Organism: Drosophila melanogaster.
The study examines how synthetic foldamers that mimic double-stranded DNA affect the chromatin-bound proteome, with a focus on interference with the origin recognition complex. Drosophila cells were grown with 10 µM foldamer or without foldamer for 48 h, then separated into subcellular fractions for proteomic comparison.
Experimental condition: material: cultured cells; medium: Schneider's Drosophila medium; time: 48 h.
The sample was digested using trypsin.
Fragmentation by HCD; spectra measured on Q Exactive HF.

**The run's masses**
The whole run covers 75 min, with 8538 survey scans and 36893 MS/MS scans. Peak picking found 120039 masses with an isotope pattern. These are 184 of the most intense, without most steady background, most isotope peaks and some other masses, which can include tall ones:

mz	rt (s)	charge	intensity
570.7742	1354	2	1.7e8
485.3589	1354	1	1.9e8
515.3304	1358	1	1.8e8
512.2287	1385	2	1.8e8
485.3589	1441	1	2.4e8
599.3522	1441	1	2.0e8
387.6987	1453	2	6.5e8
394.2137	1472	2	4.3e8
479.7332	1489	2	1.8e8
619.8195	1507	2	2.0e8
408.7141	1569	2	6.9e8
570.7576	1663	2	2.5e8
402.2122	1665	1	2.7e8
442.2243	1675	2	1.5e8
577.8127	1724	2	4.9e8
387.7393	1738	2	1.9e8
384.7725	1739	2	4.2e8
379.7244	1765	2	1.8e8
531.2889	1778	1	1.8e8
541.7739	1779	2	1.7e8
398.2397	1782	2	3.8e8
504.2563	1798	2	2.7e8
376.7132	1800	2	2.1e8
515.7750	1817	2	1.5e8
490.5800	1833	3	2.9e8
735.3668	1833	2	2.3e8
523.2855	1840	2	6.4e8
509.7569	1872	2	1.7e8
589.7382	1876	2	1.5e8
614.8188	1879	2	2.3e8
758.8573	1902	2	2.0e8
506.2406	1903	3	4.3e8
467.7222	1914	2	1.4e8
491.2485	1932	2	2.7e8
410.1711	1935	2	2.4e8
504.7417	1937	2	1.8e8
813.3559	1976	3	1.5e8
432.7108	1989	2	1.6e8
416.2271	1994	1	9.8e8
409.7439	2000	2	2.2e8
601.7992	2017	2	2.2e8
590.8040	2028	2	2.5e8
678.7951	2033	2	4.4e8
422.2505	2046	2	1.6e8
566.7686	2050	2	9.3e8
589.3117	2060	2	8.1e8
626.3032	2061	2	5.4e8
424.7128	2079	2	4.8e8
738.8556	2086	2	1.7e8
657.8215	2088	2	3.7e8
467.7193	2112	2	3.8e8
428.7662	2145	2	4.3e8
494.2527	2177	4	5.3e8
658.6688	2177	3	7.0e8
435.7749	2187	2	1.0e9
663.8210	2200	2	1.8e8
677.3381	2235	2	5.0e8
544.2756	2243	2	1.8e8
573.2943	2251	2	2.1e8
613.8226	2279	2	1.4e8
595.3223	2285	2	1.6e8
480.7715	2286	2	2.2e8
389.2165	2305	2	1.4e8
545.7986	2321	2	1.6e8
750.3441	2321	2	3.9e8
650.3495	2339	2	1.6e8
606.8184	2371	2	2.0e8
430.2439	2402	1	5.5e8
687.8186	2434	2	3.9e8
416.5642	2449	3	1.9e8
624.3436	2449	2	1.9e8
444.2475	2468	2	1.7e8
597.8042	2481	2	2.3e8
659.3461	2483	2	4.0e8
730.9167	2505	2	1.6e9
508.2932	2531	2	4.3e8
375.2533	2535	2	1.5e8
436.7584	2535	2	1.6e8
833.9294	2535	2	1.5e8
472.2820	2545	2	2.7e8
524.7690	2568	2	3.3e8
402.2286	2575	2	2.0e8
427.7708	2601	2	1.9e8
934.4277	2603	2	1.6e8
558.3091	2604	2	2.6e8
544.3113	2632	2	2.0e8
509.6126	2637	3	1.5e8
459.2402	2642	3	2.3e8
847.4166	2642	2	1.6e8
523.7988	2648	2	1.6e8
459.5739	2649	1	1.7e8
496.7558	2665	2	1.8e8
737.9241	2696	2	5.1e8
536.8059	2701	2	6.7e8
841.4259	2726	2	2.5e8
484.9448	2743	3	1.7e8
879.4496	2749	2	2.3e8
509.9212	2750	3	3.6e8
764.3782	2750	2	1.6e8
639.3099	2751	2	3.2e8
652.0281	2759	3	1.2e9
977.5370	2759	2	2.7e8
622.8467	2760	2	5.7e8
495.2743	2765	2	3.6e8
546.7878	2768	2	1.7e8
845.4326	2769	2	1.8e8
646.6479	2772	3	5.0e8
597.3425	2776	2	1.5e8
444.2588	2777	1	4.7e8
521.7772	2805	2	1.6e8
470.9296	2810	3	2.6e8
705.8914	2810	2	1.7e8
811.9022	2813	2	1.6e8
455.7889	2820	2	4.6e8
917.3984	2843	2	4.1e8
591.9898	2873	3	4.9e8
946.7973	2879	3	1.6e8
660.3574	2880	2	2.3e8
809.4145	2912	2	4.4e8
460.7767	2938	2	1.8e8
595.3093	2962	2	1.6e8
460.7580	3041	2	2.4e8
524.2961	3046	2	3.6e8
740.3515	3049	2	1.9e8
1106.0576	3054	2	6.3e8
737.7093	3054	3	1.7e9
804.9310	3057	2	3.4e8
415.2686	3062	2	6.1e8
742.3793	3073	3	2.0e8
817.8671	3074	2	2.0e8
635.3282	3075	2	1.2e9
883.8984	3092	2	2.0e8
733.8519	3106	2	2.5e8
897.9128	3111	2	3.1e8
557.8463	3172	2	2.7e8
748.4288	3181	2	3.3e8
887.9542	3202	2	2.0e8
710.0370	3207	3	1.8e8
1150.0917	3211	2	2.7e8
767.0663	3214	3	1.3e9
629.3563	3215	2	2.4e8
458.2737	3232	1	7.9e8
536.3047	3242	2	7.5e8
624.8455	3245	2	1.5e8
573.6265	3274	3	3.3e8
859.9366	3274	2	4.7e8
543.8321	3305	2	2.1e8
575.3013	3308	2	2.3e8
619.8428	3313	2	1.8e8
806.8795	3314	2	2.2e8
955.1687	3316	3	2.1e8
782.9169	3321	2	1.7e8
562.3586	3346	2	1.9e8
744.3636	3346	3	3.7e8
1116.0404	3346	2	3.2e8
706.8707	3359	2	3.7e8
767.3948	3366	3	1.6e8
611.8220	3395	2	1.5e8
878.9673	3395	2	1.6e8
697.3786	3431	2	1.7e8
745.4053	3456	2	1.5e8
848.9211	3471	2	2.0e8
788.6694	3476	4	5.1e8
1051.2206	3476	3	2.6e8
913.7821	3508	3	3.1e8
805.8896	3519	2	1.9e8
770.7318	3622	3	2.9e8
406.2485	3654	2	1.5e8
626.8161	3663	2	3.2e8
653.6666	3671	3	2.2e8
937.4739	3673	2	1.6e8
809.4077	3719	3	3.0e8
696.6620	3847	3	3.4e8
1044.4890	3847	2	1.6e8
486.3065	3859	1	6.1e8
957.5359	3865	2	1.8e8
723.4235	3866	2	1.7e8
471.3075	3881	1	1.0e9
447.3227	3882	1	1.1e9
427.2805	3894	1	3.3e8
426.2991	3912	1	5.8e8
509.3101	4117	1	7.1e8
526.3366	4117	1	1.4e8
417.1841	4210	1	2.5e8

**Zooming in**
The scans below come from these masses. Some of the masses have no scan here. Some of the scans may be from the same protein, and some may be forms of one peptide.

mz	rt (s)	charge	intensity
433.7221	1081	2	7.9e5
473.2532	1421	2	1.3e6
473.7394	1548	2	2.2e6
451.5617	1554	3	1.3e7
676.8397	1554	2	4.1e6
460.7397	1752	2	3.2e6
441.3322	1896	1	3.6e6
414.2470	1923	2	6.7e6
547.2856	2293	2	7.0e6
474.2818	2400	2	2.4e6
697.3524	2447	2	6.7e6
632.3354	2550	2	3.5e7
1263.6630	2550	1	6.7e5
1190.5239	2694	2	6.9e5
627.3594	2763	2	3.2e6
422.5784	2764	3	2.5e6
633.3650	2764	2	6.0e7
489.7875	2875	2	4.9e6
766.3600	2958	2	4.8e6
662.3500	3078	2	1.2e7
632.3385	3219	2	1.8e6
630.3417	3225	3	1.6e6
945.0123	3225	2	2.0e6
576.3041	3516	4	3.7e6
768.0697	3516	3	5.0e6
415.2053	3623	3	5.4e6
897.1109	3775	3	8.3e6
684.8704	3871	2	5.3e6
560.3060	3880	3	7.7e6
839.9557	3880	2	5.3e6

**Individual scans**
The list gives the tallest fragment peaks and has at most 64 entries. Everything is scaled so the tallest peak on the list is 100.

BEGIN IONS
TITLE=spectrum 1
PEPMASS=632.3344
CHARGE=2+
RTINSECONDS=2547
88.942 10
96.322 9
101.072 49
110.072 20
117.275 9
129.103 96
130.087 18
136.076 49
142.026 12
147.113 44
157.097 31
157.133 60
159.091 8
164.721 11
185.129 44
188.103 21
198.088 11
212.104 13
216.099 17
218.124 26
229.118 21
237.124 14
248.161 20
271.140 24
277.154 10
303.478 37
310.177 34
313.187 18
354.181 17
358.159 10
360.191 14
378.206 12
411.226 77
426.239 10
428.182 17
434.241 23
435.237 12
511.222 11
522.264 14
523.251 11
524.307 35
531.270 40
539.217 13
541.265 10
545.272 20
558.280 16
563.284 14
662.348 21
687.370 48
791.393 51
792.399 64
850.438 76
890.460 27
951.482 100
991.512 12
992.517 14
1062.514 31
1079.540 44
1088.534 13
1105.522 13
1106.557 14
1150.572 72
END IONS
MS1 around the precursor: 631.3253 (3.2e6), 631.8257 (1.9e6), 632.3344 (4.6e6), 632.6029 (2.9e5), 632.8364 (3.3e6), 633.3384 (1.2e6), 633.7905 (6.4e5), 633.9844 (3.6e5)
Ions assigned: 147.11 is y1; 310.18 is y2; 411.23 is y3; 524.31 is y4; 687.37 is y5; 850.44 is y6; 951.48 is y7; 1079.54 is y8; 1150.57 is y9; 185.13 is b2; 313.19 is b3; 129.10 is y1-H2O; 130.09 is y1-NH3; 1062.51 is y8-NH3; 531.27 is y8-H2O++; 157.13 is a2; 277.15 is YL internal; 428.18 is TYY internal; 541.27 is TYYL internal; 101.07 is Q immonium; 136.08 is Y immonium
Proposed peptide: IAQTYYLTYK
Reliability: 0.99
Another precursor seems to contribute: GVNTVEVEWTK (2+, m/z 631.33): 157.10 is b2; 248.16 is y2; 271.14 is b3; 434.24 is y3; 563.28 is y4; 662.35 is y5; 791.39 is y6; 890.46 is y7; 991.51 is y8

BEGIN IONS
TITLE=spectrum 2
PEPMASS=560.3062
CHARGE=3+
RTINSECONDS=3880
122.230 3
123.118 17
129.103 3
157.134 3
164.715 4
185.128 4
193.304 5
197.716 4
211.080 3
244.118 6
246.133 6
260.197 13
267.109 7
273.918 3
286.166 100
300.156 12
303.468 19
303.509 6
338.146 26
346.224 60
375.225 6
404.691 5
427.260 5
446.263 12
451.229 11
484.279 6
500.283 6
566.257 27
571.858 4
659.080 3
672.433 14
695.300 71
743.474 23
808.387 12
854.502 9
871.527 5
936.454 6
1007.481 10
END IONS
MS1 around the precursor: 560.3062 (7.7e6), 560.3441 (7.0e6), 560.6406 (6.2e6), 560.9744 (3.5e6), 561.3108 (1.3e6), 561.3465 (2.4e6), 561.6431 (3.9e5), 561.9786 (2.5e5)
Ions assigned: 260.20 is y2; 375.23 is y3; 446.26 is y4; 672.43 is y6; 743.47 is y7; 871.53 is y8; 267.11 is b2; 338.15 is b3; 451.23 is b4; 566.26 is b5; 695.30 is b6; 808.39 is b7; 404.69 is b7++; 936.45 is b8; 1007.48 is b9; 129.10 is y1-H2O; 854.50 is y8-NH3; 427.26 is y8-H2O++; 157.13 is AI-CO internal; 185.13 is AI internal; 300.16 is AID internal
Proposed peptide: (ac)-SHAIDELQAIIADLK
Reliability: 0.99

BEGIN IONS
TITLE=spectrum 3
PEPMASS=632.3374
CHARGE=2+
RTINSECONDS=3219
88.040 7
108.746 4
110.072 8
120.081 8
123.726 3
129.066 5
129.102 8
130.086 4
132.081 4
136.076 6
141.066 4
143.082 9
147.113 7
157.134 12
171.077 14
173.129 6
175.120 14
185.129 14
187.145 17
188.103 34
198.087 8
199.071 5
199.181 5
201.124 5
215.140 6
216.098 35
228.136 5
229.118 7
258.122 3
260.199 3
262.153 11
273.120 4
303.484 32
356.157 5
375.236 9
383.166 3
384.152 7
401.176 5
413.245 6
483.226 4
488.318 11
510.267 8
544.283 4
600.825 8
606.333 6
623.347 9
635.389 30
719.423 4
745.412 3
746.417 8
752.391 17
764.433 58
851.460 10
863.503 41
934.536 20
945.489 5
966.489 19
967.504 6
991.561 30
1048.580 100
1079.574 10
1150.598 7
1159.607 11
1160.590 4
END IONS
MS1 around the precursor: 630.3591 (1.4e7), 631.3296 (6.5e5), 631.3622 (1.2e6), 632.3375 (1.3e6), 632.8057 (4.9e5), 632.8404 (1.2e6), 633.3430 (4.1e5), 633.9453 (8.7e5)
Ions assigned: 175.12 is y1; 262.15 is y2; 375.24 is y3; 488.32 is y4; 635.39 is y5; 764.43 is y6; 863.50 is y7; 934.54 is y8; 991.56 is y9; 1048.58 is y10; 216.10 is b2; 273.12 is b3; 401.18 is b5; 746.42 is y6-H2O; 198.09 is b2-H2O; 199.07 is b2-NH3; 383.17 is b5-H2O; 384.15 is b5-NH3; 483.23 is b6-NH3; 188.10 is a2; 129.07 is GA internal; 173.13 is LS-CO internal; 201.12 is LS internal; 228.14 is GAV internal; 229.12 is VE internal; 120.08 is F immonium
Proposed peptide: NTGGAVEFLLSR
Reliability: 0.99

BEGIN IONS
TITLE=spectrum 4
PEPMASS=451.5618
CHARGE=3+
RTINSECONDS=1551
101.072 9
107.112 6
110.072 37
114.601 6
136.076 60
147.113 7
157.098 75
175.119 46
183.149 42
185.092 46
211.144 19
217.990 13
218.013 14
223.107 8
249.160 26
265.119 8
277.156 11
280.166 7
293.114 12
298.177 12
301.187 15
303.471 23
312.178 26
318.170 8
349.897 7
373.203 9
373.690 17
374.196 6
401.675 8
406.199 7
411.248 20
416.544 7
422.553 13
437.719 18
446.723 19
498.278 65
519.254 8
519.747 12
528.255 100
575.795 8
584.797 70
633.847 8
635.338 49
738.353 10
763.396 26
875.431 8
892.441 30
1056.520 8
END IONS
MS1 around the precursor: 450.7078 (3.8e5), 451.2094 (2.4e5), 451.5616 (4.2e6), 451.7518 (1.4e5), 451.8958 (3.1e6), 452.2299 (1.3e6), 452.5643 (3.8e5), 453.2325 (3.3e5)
Ions assigned: 175.12 is y1; 312.18 is y2; 411.25 is y3; 498.28 is y4; 635.34 is y5; 318.17 is y5++; 763.40 is y6; 892.44 is y7; 446.72 is y7++; 528.26 is y8++; 584.80 is y9++; 422.55 is y10+++; 185.09 is b2; 298.18 is b3; 373.69 is y6-NH3++; 437.72 is y7-H2O++; 519.25 is y8-H2O++; 519.75 is y8-NH3++; 575.80 is y9-H2O++; 280.17 is b3-H2O; 157.10 is a2; 183.15 is PL-CO internal; 211.14 is PL internal; 249.16 is LY-CO internal; 265.12 is YE-CO internal; 277.16 is LY internal; 293.11 is YE internal; 406.20 is LYE internal; 101.07 is Q immonium; 110.07 is H immonium; 136.08 is Y immonium
Proposed peptide: SPLYEQHSVHR
Reliability: 0.99

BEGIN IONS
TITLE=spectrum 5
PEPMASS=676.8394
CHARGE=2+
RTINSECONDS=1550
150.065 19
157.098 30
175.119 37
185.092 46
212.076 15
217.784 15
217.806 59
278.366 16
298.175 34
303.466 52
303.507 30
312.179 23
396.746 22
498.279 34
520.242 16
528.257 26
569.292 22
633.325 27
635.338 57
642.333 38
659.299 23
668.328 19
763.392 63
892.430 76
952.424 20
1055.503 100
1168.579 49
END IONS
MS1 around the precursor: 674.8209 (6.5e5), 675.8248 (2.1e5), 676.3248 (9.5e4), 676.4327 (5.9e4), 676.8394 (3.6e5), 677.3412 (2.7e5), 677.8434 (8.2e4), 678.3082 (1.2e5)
Same neutral mass as scan 4, in a different charge state and at about the same time. Recurring here: that scan's b3, y1, y2, y4, y5, y6, y7 and y8++.
Ions assigned: 175.12 is y1; 312.18 is y2; 498.28 is y4; 635.34 is y5; 763.39 is y6; 892.43 is y7; 1055.50 is y8; 528.26 is y8++; 1168.58 is y9; 633.33 is y10++; 185.09 is b2; 298.18 is b3; 157.10 is a2; 668.33 is precursor-NH3++
Proposed peptide: SPLYEQHSVHR
Reliability: 0.99

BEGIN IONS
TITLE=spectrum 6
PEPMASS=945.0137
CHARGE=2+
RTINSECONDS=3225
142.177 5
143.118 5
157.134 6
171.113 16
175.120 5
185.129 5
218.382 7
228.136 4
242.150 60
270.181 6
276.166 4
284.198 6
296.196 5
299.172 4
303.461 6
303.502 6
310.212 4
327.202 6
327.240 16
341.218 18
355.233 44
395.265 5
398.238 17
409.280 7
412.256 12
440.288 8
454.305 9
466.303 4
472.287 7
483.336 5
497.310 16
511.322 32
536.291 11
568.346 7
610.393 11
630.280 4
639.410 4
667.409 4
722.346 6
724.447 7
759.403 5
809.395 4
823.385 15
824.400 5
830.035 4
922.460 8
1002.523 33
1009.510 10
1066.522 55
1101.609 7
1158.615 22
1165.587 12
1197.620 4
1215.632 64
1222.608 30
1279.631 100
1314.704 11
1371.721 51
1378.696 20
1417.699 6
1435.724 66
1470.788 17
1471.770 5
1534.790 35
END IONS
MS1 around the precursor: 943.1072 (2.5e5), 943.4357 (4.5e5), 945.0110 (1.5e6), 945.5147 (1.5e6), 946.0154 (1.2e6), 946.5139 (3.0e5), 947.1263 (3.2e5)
Ions assigned: 175.12 is y1; 276.17 is y2; 536.29 is y4; 722.35 is y6; 823.39 is y7; 922.46 is y8; 1009.51 is y9; 1066.52 is y10; 1165.59 is y11; 1222.61 is y12; 1279.63 is y13; 1378.70 is y14; 1435.72 is y15; 1534.79 is y16; 171.11 is b2; 242.15 is b3; 355.23 is b4; 454.31 is b5; 511.32 is b6; 610.39 is b7; 667.41 is b8; 724.45 is b9; 472.29 is y4-CH4SO; 759.40 is y7-CH4SO; 1002.52 is y10-CH4SO; 1158.62 is y12-CH4SO; 1215.63 is y13-CH4SO; 1314.70 is y14-CH4SO; 1371.72 is y15-CH4SO; 1417.70 is y15-H2O; 1470.79 is y16-CH4SO; 143.12 is a2; 327.24 is a4; 157.13 is AI-CO internal; 185.13 is AI internal; 270.18 is IVG internal; 284.20 is VAI internal; 341.22 is AIVG internal
Proposed peptide: AVAIVGVGGVGSVTADM(ox)LTR
Reliability: 0.99

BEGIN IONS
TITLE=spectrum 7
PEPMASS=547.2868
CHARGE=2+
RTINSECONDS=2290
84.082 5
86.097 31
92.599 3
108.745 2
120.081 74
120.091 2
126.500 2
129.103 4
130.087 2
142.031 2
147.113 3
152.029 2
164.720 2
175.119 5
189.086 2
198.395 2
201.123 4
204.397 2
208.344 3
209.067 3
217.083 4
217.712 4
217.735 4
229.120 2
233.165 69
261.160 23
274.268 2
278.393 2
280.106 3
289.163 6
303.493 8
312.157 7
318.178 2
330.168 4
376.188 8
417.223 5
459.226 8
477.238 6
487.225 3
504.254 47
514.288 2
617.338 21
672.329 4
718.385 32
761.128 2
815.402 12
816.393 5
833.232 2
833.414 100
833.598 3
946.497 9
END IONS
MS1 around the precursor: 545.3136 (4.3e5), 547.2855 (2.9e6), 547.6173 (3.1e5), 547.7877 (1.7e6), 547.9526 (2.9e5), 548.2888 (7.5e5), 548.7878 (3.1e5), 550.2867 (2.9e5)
Ions assigned: 175.12 is y1; 289.16 is y3; 417.22 is y4; 504.25 is y5; 617.34 is y6; 718.39 is y7; 833.41 is y8; 946.50 is y9; 261.16 is b2; 376.19 is b3; 477.24 is b4; 487.23 is y5-NH3; 815.40 is y8-H2O; 816.39 is y8-NH3; 459.23 is b4-H2O; 233.17 is a2; 189.09 is DT-CO internal; 201.12 is IS internal; 217.08 is DT internal; 229.12 is LD internal; 312.16 is LDT-H2O internal; 330.17 is LDT internal; 86.10 is L/I immonium; 120.08 is F immonium
Proposed peptide: FLDTISQGGR
Reliability: 0.99

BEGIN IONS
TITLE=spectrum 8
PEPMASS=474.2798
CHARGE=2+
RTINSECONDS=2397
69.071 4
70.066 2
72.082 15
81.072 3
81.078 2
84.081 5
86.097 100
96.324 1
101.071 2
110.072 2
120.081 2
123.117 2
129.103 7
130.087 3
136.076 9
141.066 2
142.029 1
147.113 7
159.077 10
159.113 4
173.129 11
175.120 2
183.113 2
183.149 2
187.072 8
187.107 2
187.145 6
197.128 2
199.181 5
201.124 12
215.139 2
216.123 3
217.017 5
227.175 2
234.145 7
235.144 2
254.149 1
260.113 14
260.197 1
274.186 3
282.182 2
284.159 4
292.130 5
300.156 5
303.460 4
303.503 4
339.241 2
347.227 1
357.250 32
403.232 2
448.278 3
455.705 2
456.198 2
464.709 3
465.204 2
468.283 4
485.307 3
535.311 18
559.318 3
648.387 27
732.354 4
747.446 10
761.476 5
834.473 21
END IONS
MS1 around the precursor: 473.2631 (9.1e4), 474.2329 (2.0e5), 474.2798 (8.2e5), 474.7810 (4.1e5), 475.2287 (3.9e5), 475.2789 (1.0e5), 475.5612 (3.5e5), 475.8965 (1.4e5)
Ions assigned: 147.11 is y1; 260.20 is y2; 357.25 is y3; 485.31 is y4; 747.45 is y6; 834.47 is y7; 201.12 is b2; 129.10 is y1-H2O; 130.09 is y1-NH3; 339.24 is y3-H2O; 468.28 is y4-NH3; 183.11 is b2-H2O; 282.18 is b3-H2O; 173.13 is a2; 159.11 is SV-CO internal; 187.11 is SV internal; 292.13 is YQ internal; 70.07 is P immonium; 72.08 is V immonium; 84.08 is K-NH3 immonium; 86.10 is L/I immonium; 101.07 is Q immonium; 136.08 is Y immonium
Proposed peptide: ISVYQPLK
Reliability: 0.99

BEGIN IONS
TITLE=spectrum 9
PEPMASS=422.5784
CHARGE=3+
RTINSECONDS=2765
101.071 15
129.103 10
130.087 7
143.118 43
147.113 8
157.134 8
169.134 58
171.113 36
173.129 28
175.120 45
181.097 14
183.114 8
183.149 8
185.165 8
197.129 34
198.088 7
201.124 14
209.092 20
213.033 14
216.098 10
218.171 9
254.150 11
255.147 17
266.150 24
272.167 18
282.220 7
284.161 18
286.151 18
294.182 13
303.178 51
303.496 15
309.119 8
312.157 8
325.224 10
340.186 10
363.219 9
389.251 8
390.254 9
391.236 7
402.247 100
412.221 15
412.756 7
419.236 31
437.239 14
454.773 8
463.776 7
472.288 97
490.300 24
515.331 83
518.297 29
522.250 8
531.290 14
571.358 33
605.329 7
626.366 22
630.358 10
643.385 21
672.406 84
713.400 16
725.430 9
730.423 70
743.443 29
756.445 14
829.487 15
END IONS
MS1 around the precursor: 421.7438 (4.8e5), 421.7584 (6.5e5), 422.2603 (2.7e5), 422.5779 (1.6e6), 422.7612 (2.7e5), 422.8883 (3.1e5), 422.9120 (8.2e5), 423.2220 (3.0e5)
Ions assigned: 175.12 is y1; 303.18 is y2; 402.25 is y3; 515.33 is y4; 643.39 is y5; 730.42 is y6; 829.49 is y7; 463.78 is y8++; 340.19 is b3; 437.24 is b4; 286.15 is y2-NH3; 626.37 is y5-NH3; 713.40 is y6-NH3; 454.77 is y8-H2O++; 209.09 is b2-H2O; 518.30 is b5-H2O; 605.33 is b6-H2O; 266.15 is PVS-H2O internal; 284.16 is PVS internal; 412.22 is PVSQ internal; 101.07 is Q immonium
Proposed peptide: EPIPVSQLVQR
Reliability: 0.99

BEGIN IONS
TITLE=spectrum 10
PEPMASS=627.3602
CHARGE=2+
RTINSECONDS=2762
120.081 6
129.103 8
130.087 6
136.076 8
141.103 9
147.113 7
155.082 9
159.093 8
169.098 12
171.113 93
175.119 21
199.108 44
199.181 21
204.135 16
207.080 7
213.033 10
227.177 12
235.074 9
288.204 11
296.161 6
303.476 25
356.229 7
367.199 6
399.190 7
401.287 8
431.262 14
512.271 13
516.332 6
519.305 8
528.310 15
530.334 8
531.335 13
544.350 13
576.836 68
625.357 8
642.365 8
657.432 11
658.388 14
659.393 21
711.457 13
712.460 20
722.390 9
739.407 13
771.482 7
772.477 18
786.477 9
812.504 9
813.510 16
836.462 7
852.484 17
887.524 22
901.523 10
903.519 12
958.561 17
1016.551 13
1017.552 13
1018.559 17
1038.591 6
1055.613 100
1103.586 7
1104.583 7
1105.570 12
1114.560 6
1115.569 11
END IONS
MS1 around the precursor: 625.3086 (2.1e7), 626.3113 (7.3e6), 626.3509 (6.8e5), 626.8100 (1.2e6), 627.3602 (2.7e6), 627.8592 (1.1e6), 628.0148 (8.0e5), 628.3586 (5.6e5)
Ions assigned: 147.11 is y1; 204.14 is y2; 431.26 is y4; 544.35 is y5; 657.43 is y6; 786.48 is y7; 887.52 is y8; 958.56 is y9; 1055.61 is y10; 528.31 is y10++; 576.84 is y11++; 199.11 is b2; 296.16 is b3; 367.20 is b4; 129.10 is y1-H2O; 130.09 is y1-NH3; 1038.59 is y10-NH3; 519.31 is y10-H2O++; 171.11 is a2; 141.10 is PA-CO internal; 169.10 is PA internal; 199.18 is II-CO internal; 227.18 is II internal; 399.19 is PATE internal; 512.27 is PATEI internal; 625.36 is PATEII internal
Proposed peptide: TPPATEIINIGK
Reliability: 0.99

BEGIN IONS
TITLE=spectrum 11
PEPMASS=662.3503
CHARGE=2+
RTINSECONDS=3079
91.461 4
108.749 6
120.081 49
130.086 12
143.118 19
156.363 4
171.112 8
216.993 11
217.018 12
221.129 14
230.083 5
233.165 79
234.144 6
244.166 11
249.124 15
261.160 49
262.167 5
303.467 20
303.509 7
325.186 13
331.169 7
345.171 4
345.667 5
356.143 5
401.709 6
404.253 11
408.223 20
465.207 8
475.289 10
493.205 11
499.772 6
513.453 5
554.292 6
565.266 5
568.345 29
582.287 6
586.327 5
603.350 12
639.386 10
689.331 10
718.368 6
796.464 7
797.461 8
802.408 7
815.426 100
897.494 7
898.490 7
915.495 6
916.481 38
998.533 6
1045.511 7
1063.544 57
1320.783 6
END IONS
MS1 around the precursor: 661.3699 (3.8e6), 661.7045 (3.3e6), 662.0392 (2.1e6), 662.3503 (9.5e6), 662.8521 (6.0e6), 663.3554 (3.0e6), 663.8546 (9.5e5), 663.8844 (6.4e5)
Ions assigned: 234.14 is y2; 404.25 is y4; 475.29 is y5; 603.35 is y6; 718.37 is y7; 815.43 is y8; 916.48 is y9; 1063.54 is y10; 261.16 is b2; 408.22 is b3; 130.09 is y1-NH3; 586.33 is y6-NH3; 1045.51 is y10-H2O; 233.17 is a2; 143.12 is GL-CO internal; 171.11 is GL internal; 221.13 is FT-CO internal; 249.12 is FT internal; 582.29 is PDQAGL internal; 120.08 is F immonium
Proposed peptide: LFFTPDQAGLSK
Reliability: 0.99

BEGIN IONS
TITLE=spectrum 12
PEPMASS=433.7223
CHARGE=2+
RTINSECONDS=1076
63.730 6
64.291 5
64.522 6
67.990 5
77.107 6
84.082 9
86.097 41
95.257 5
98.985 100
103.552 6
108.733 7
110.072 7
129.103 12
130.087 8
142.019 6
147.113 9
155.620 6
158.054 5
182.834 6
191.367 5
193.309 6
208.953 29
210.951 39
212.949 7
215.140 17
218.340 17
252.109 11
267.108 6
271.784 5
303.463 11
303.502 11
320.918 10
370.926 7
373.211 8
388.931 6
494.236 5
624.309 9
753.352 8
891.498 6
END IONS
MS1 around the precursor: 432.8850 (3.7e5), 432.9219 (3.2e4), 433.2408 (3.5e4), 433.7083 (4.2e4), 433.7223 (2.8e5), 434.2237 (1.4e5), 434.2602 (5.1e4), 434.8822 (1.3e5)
Ions assigned: 147.11 is y1; 373.21 is y3; 624.31 is y5; 753.35 is y6; 494.24 is b4; 129.10 is y1-H2O; 130.09 is y1-NH3; 215.14 is a2; 84.08 is K-NH3 immonium; 86.10 is L/I immonium; 110.07 is H immonium
Proposed peptide: IEHNPEK
Reliability: 0.95

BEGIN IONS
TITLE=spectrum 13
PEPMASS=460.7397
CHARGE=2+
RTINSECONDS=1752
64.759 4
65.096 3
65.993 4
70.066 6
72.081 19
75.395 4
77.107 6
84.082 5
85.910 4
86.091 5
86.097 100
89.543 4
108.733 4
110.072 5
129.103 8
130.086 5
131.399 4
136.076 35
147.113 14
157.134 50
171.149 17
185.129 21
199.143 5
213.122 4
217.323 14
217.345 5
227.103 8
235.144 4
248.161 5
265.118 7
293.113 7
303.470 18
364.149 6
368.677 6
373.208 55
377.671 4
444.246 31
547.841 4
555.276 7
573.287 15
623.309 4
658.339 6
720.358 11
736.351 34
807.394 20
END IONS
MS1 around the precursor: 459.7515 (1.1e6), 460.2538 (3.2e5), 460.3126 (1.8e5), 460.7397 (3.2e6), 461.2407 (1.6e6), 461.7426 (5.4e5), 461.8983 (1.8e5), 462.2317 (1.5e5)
Ions assigned: 147.11 is y1; 373.21 is y3; 444.25 is y4; 573.29 is y5; 736.35 is y6; 368.68 is y6++; 807.39 is y7; 185.13 is b2; 129.10 is y1-H2O; 130.09 is y1-NH3; 555.28 is y5-H2O; 157.13 is a2; 227.10 is PE internal; 265.12 is YE-CO internal; 293.11 is YE internal; 364.15 is AYE internal; 70.07 is P immonium; 84.08 is K-NH3 immonium; 86.10 is L/I immonium; 136.08 is Y immonium
Proposed peptide: LAYEAPEK
Reliability: 0.99

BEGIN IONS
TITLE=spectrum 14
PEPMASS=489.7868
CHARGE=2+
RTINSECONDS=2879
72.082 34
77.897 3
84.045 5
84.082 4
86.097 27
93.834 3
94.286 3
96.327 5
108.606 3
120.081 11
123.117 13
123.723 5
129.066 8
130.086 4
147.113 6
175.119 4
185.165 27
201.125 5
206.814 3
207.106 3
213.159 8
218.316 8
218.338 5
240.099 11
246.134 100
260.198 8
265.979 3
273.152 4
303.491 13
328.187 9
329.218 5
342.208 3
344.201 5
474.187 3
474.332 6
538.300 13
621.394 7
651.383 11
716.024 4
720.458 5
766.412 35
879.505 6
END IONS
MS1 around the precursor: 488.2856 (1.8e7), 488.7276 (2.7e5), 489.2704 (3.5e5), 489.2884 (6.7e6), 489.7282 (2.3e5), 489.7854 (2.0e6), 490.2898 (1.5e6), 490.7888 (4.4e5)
Ions assigned: 175.12 is y1; 538.30 is y4; 651.38 is y5; 766.41 is y6; 213.16 is b2; 328.19 is b3; 185.17 is a2; 72.08 is V immonium; 86.10 is L/I immonium
Proposed peptide: VLDIISYR
Reliability: 0.99

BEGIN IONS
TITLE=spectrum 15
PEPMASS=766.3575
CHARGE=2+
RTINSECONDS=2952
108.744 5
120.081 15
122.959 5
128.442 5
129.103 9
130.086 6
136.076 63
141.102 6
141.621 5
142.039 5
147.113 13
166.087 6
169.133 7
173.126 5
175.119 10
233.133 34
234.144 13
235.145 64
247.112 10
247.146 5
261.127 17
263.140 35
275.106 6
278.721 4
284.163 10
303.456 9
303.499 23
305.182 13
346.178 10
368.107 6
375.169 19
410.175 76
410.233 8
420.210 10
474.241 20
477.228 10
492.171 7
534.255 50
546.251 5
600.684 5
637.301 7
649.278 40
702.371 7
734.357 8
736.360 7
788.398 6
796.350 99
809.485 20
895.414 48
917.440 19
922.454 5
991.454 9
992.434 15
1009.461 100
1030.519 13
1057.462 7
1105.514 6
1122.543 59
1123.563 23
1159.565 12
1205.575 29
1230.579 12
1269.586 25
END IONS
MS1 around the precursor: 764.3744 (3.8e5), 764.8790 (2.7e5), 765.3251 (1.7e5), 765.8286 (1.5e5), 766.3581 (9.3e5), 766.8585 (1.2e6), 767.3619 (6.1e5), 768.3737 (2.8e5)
Ions assigned: 147.11 is y1; 234.14 is y2; 305.18 is y3; 420.21 is y4; 477.23 is y5; 534.26 is y6; 649.28 is y7; 796.35 is y8; 895.41 is y9; 1009.46 is y10; 1122.54 is y11; 1269.59 is y12; 263.14 is b2; 410.18 is b3; 637.30 is b5; 129.10 is y1-H2O; 130.09 is y1-NH3; 991.45 is y10-H2O; 992.43 is y10-NH3; 1105.51 is y11-NH3; 1205.58 is y12-CH4SO; 346.18 is b3-CH4SO; 235.15 is a2; 734.36 is precursor-CH4SO++; 233.13 is M(ox)I-CO internal; 247.11 is VM(ox) internal; 247.15 is VF internal; 261.13 is M(ox)I internal; 375.17 is M(ox)IN internal; 474.24 is VM(ox)IN internal; 120.08 is F immonium; 136.08 is Y immonium
Proposed peptide: YVM(ox)INVFDGGDASK
Reliability: 0.99

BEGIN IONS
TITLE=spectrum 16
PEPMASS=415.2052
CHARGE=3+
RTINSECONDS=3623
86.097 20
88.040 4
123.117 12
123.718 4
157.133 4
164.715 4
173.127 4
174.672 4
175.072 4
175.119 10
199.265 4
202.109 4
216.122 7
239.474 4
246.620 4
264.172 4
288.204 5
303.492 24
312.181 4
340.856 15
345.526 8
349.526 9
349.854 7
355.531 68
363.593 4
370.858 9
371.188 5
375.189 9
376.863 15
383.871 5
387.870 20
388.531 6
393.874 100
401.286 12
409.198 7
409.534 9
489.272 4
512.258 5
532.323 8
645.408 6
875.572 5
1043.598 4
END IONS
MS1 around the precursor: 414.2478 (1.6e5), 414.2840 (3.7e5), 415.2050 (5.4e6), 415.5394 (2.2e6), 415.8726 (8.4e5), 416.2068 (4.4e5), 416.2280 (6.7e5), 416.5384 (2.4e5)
Ions assigned: none made
Proposed peptide: no peptide assigned

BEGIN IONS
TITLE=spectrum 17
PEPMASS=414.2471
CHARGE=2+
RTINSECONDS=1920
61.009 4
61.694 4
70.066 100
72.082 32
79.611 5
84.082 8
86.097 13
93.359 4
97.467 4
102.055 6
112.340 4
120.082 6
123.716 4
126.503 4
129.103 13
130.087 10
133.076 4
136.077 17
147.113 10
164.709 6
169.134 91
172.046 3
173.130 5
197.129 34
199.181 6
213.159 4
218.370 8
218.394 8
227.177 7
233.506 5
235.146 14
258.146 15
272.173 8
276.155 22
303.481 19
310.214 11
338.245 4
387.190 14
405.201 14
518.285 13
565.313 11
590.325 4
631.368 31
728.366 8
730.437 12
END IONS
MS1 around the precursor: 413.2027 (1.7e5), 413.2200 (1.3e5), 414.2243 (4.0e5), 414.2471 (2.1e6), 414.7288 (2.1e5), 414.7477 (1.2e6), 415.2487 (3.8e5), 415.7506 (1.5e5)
Ions assigned: 147.11 is y1; 276.16 is y2; 405.20 is y3; 518.29 is y4; 631.37 is y5; 730.44 is y6; 197.13 is b2; 310.21 is b3; 129.10 is y1-H2O; 130.09 is y1-NH3; 258.15 is y2-H2O; 387.19 is y3-H2O; 169.13 is a2; 199.18 is LI-CO internal; 213.16 is VL internal; 227.18 is LI internal; 70.07 is P immonium; 72.08 is V immonium; 84.08 is K-NH3 immonium; 86.10 is L/I immonium; 102.06 is E immonium
Proposed peptide: PVLIEEK
Reliability: 0.99

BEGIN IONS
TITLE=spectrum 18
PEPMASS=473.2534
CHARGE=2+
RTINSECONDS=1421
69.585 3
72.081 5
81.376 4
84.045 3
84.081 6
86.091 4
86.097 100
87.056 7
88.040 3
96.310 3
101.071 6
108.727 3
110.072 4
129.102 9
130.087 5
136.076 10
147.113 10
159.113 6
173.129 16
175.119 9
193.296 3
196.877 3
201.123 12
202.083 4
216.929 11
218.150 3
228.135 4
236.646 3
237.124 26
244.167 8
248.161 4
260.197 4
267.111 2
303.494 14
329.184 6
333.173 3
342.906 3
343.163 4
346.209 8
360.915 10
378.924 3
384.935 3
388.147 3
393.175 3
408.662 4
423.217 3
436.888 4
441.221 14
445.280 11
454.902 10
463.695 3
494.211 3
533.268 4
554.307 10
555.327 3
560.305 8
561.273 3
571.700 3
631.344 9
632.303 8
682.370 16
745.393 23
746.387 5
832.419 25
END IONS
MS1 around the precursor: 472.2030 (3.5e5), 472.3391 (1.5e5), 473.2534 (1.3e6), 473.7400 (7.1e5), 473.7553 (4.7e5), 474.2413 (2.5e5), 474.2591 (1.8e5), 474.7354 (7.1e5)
Ions assigned: 147.11 is y1; 218.15 is y2; 346.21 is y3; 445.28 is y4; 560.31 is y5; 631.34 is y6; 745.39 is y7; 832.42 is y8; 201.12 is b2; 129.10 is y1-H2O; 130.09 is y1-NH3; 329.18 is y3-NH3; 173.13 is a2; 202.08 is SN internal; 228.14 is VQ internal; 343.16 is DVQ internal; 388.15 is SNAD internal; 72.08 is V immonium; 84.05 is Q-NH3 immonium; 84.08 is K-NH3 immonium; 86.10 is L/I immonium; 87.06 is N immonium; 88.04 is D immonium; 101.07 is Q immonium
Proposed peptide: ISNADVQAK
Reliability: 0.99

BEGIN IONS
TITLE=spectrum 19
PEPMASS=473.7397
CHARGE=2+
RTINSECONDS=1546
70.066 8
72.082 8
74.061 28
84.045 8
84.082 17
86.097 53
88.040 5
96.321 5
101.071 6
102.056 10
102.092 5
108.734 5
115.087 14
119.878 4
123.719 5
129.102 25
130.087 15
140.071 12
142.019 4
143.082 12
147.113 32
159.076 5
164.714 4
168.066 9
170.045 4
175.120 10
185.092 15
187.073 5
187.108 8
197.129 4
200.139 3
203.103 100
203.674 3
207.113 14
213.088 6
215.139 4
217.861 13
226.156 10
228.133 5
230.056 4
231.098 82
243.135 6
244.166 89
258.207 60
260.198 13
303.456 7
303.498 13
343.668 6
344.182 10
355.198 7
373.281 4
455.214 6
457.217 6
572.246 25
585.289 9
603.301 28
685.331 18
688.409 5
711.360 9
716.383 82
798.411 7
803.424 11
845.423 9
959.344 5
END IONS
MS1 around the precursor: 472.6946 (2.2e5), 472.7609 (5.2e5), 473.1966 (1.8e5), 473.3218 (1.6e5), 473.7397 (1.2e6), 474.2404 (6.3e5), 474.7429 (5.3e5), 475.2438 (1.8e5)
Ions assigned: 147.11 is y1; 244.17 is y2; 603.30 is y5; 716.38 is y6; 845.42 is y7; 231.10 is b2; 344.18 is b3; 129.10 is y1-H2O; 130.09 is y1-NH3; 226.16 is y2-H2O; 355.20 is y3-H2O; 585.29 is y5-H2O; 213.09 is b2-H2O; 455.21 is b4-H2O; 74.06 is a1; 203.10 is a2; 215.14 is EL-CO internal; 243.14 is EL internal; 70.07 is P immonium; 84.05 is E-H2O immonium; 84.08 is K-NH3 immonium; 86.10 is L/I immonium; 102.06 is E immonium
Proposed peptide: TELETEPK
Reliability: 0.99

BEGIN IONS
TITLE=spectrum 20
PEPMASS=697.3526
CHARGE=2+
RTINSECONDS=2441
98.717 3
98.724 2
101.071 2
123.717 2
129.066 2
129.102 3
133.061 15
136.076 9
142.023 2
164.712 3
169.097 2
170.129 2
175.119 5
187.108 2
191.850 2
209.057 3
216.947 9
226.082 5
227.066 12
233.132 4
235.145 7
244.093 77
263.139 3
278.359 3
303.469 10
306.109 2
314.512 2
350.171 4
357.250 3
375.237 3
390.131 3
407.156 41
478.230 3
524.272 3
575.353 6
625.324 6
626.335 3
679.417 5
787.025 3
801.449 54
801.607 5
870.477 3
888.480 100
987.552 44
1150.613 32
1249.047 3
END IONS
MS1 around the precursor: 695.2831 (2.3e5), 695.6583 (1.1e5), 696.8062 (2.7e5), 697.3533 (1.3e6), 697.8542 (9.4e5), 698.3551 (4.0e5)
Ions assigned: none made
Proposed peptide: unidentified

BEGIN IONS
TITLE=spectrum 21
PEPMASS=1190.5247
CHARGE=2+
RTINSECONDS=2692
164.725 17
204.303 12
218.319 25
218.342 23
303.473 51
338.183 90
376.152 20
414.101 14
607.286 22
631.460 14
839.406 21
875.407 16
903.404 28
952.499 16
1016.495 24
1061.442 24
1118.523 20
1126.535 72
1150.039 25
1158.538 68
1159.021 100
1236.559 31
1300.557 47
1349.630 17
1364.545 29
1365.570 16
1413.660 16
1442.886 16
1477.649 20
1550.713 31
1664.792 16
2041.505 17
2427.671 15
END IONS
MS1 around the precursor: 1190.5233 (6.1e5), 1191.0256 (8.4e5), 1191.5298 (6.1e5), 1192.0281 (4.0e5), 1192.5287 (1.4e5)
Ions assigned: 338.18 is y2; 607.29 is y5; 1364.55 is y12; 1477.65 is y13; 376.15 is b3; 903.40 is b7; 1016.50 is b8; 1236.56 is b10; 839.41 is b7-CH4SO; 875.41 is a7
Proposed peptide: VEM(ox)IYNHIGM(diox)VYSGMGPDYR
Reliability: 0.35
Close rivals: VEM(ox)IYNHIGMVYSGM(diox)GPDYR (0.05); another sequence or form (0.60)
Localization is not certain.

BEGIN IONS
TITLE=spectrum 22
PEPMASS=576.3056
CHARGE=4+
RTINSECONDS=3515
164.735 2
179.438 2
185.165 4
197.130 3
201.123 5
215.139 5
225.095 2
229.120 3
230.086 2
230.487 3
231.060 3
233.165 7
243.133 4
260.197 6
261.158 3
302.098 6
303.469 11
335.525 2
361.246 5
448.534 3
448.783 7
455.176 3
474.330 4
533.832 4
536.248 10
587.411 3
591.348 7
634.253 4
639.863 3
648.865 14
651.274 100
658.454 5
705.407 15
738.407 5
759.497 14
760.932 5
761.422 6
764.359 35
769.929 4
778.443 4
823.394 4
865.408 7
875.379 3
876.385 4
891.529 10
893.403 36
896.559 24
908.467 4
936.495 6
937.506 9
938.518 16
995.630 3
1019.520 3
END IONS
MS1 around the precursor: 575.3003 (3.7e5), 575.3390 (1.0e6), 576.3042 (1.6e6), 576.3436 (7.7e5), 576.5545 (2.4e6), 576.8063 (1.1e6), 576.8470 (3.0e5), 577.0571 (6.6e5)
Ions assigned: 260.20 is y2; 361.25 is y3; 474.33 is y4; 587.41 is y5; 658.45 is y6; 759.50 is y7; 896.56 is y8; 448.78 is y8++; 995.63 is y9; 533.83 is y10++; 591.35 is y11++; 648.87 is y12++; 705.41 is y13++; 769.93 is y14++; 536.25 is b4; 651.27 is b5; 764.36 is b6; 893.40 is b7; 639.86 is y12-H2O++; 761.42 is y14-NH3++; 634.25 is b5-NH3; 876.39 is b7-NH3; 865.41 is a7; 197.13 is LT-H2O internal; 201.12 is DL-CO internal; 215.14 is LT internal; 229.12 is DL internal; 231.06 is DD internal; 243.13 is LE internal; 302.10 is DDA internal
Proposed peptide: RYSEDLELDDAVHTAILTLK
Reliability: 0.99

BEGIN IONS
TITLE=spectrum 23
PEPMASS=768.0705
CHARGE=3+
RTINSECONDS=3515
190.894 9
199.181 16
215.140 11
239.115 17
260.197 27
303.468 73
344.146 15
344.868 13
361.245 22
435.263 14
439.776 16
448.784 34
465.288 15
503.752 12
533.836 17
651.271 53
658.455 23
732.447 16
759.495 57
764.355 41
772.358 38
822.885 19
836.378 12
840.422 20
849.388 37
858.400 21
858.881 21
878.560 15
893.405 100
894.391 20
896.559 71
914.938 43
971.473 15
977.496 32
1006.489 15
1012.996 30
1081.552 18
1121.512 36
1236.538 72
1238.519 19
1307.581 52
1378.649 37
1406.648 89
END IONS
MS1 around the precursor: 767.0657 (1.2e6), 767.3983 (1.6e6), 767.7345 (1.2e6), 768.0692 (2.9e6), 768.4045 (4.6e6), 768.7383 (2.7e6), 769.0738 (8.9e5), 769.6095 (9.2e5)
Same neutral mass as scan 22, in a different charge state and at about the same time. The peaks in common include that scan's b7, y2, y3, y6, y7, y8, y8++ and y10++.
Ions assigned: 260.20 is y2; 361.25 is y3; 658.46 is y6; 759.50 is y7; 896.56 is y8; 448.78 is y8++; 533.84 is y10++; 651.27 is b5; 764.36 is b6; 893.41 is b7; 1006.49 is b8; 503.75 is b8++; 1121.51 is b9; 1236.54 is b10; 1307.58 is b11; 1406.65 is b12; 772.36 is b13++; 822.89 is b14++; 858.40 is b15++; 914.94 is b16++; 971.47 is b17++; 878.56 is y8-H2O; 439.78 is y8-H2O++; 849.39 is b15-H2O++; 1013.00 is b18-H2O++; 1378.65 is a12; 215.14 is LT internal; 239.12 is HT internal; 344.15 is LDD internal
Proposed peptide: RYSEDLELDDAVHTAILTLK
Reliability: 0.99

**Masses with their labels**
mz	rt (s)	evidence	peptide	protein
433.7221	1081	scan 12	IEHNPEK	janA
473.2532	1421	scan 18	ISNADVQAK	CG12096
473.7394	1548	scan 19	TELETEPK	Uba5
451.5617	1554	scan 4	SPLYEQHSVHR	Prosalpha2
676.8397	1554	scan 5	SPLYEQHSVHR	Prosalpha2
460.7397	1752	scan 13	LAYEAPEK	Uba5
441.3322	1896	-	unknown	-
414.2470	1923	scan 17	PVLIEEK	Uba5
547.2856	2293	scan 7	FLDTISQGGR	Uba5
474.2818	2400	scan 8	ISVYQPLK	CG12096
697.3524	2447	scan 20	unknown	-
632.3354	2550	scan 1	IAQTYYLTYK	Prosalpha2
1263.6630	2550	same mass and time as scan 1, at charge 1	IAQTYYLTYK	Prosalpha2
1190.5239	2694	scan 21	VEM(ox)IYNHIGM(diox)VYSGMGPDYR (only a guess)	Prosalpha2, if the peptide is right
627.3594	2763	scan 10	TPPATEIINIGK	CG12096
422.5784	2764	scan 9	EPIPVSQLVQR	Prosalpha2
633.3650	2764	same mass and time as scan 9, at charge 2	EPIPVSQLVQR	Prosalpha2
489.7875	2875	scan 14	VLDIISYR	CG12096
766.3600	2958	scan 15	YVM(ox)INVFDGGDASK	janA
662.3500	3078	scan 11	LFFTPDQAGLSK	Uba5
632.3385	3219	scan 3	NTGGAVEFLLSR	CG12096
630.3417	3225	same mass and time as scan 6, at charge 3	AVAIVGVGGVGSVTADM(ox)LTR	Uba5
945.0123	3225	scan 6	AVAIVGVGGVGSVTADM(ox)LTR	Uba5
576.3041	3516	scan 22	RYSEDLELDDAVHTAILTLK	Prosalpha2
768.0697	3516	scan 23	RYSEDLELDDAVHTAILTLK	Prosalpha2
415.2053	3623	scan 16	unknown	-
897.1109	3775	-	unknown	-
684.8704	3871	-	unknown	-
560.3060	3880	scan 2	(ac)-SHAIDELQAIIADLK	Uba5
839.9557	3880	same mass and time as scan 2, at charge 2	(ac)-SHAIDELQAIIADLK	Uba5

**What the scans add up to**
- Scans 1, 4, 5, 9, 22 and 23: 4 peptides of Proteasome subunit alpha type-2 (Prosalpha2, P40301). These scans cover residues 54-64, 93-113 and 177-196 of its 234 residues. Scan 21 may belong here too.
- Scans 2, 6, 7, 11, 13, 17 and 19: 7 peptides of Ubiquitin-like modifier-activating enzyme 5 (Uba5, Q9VYY3). These scans cover residues 2-24, 75-94, 116-127, 160-169, 321-327 and 368-375 of its 404 residues.
- Scans 3, 8, 10, 14 and 18: 5 peptides of 26S proteasome non-ATPase regulatory subunit 5 (CG12096, Q9VYG1). These scans cover residues 168-176, 253-260, 284-291, 377-388 and 437-448 of its 506 residues.
- Scans 12 and 15: 2 peptides of Sex-regulated protein janus-A (janA, P20348). These scans cover residues 38-51 and 89-95 of its 135 residues.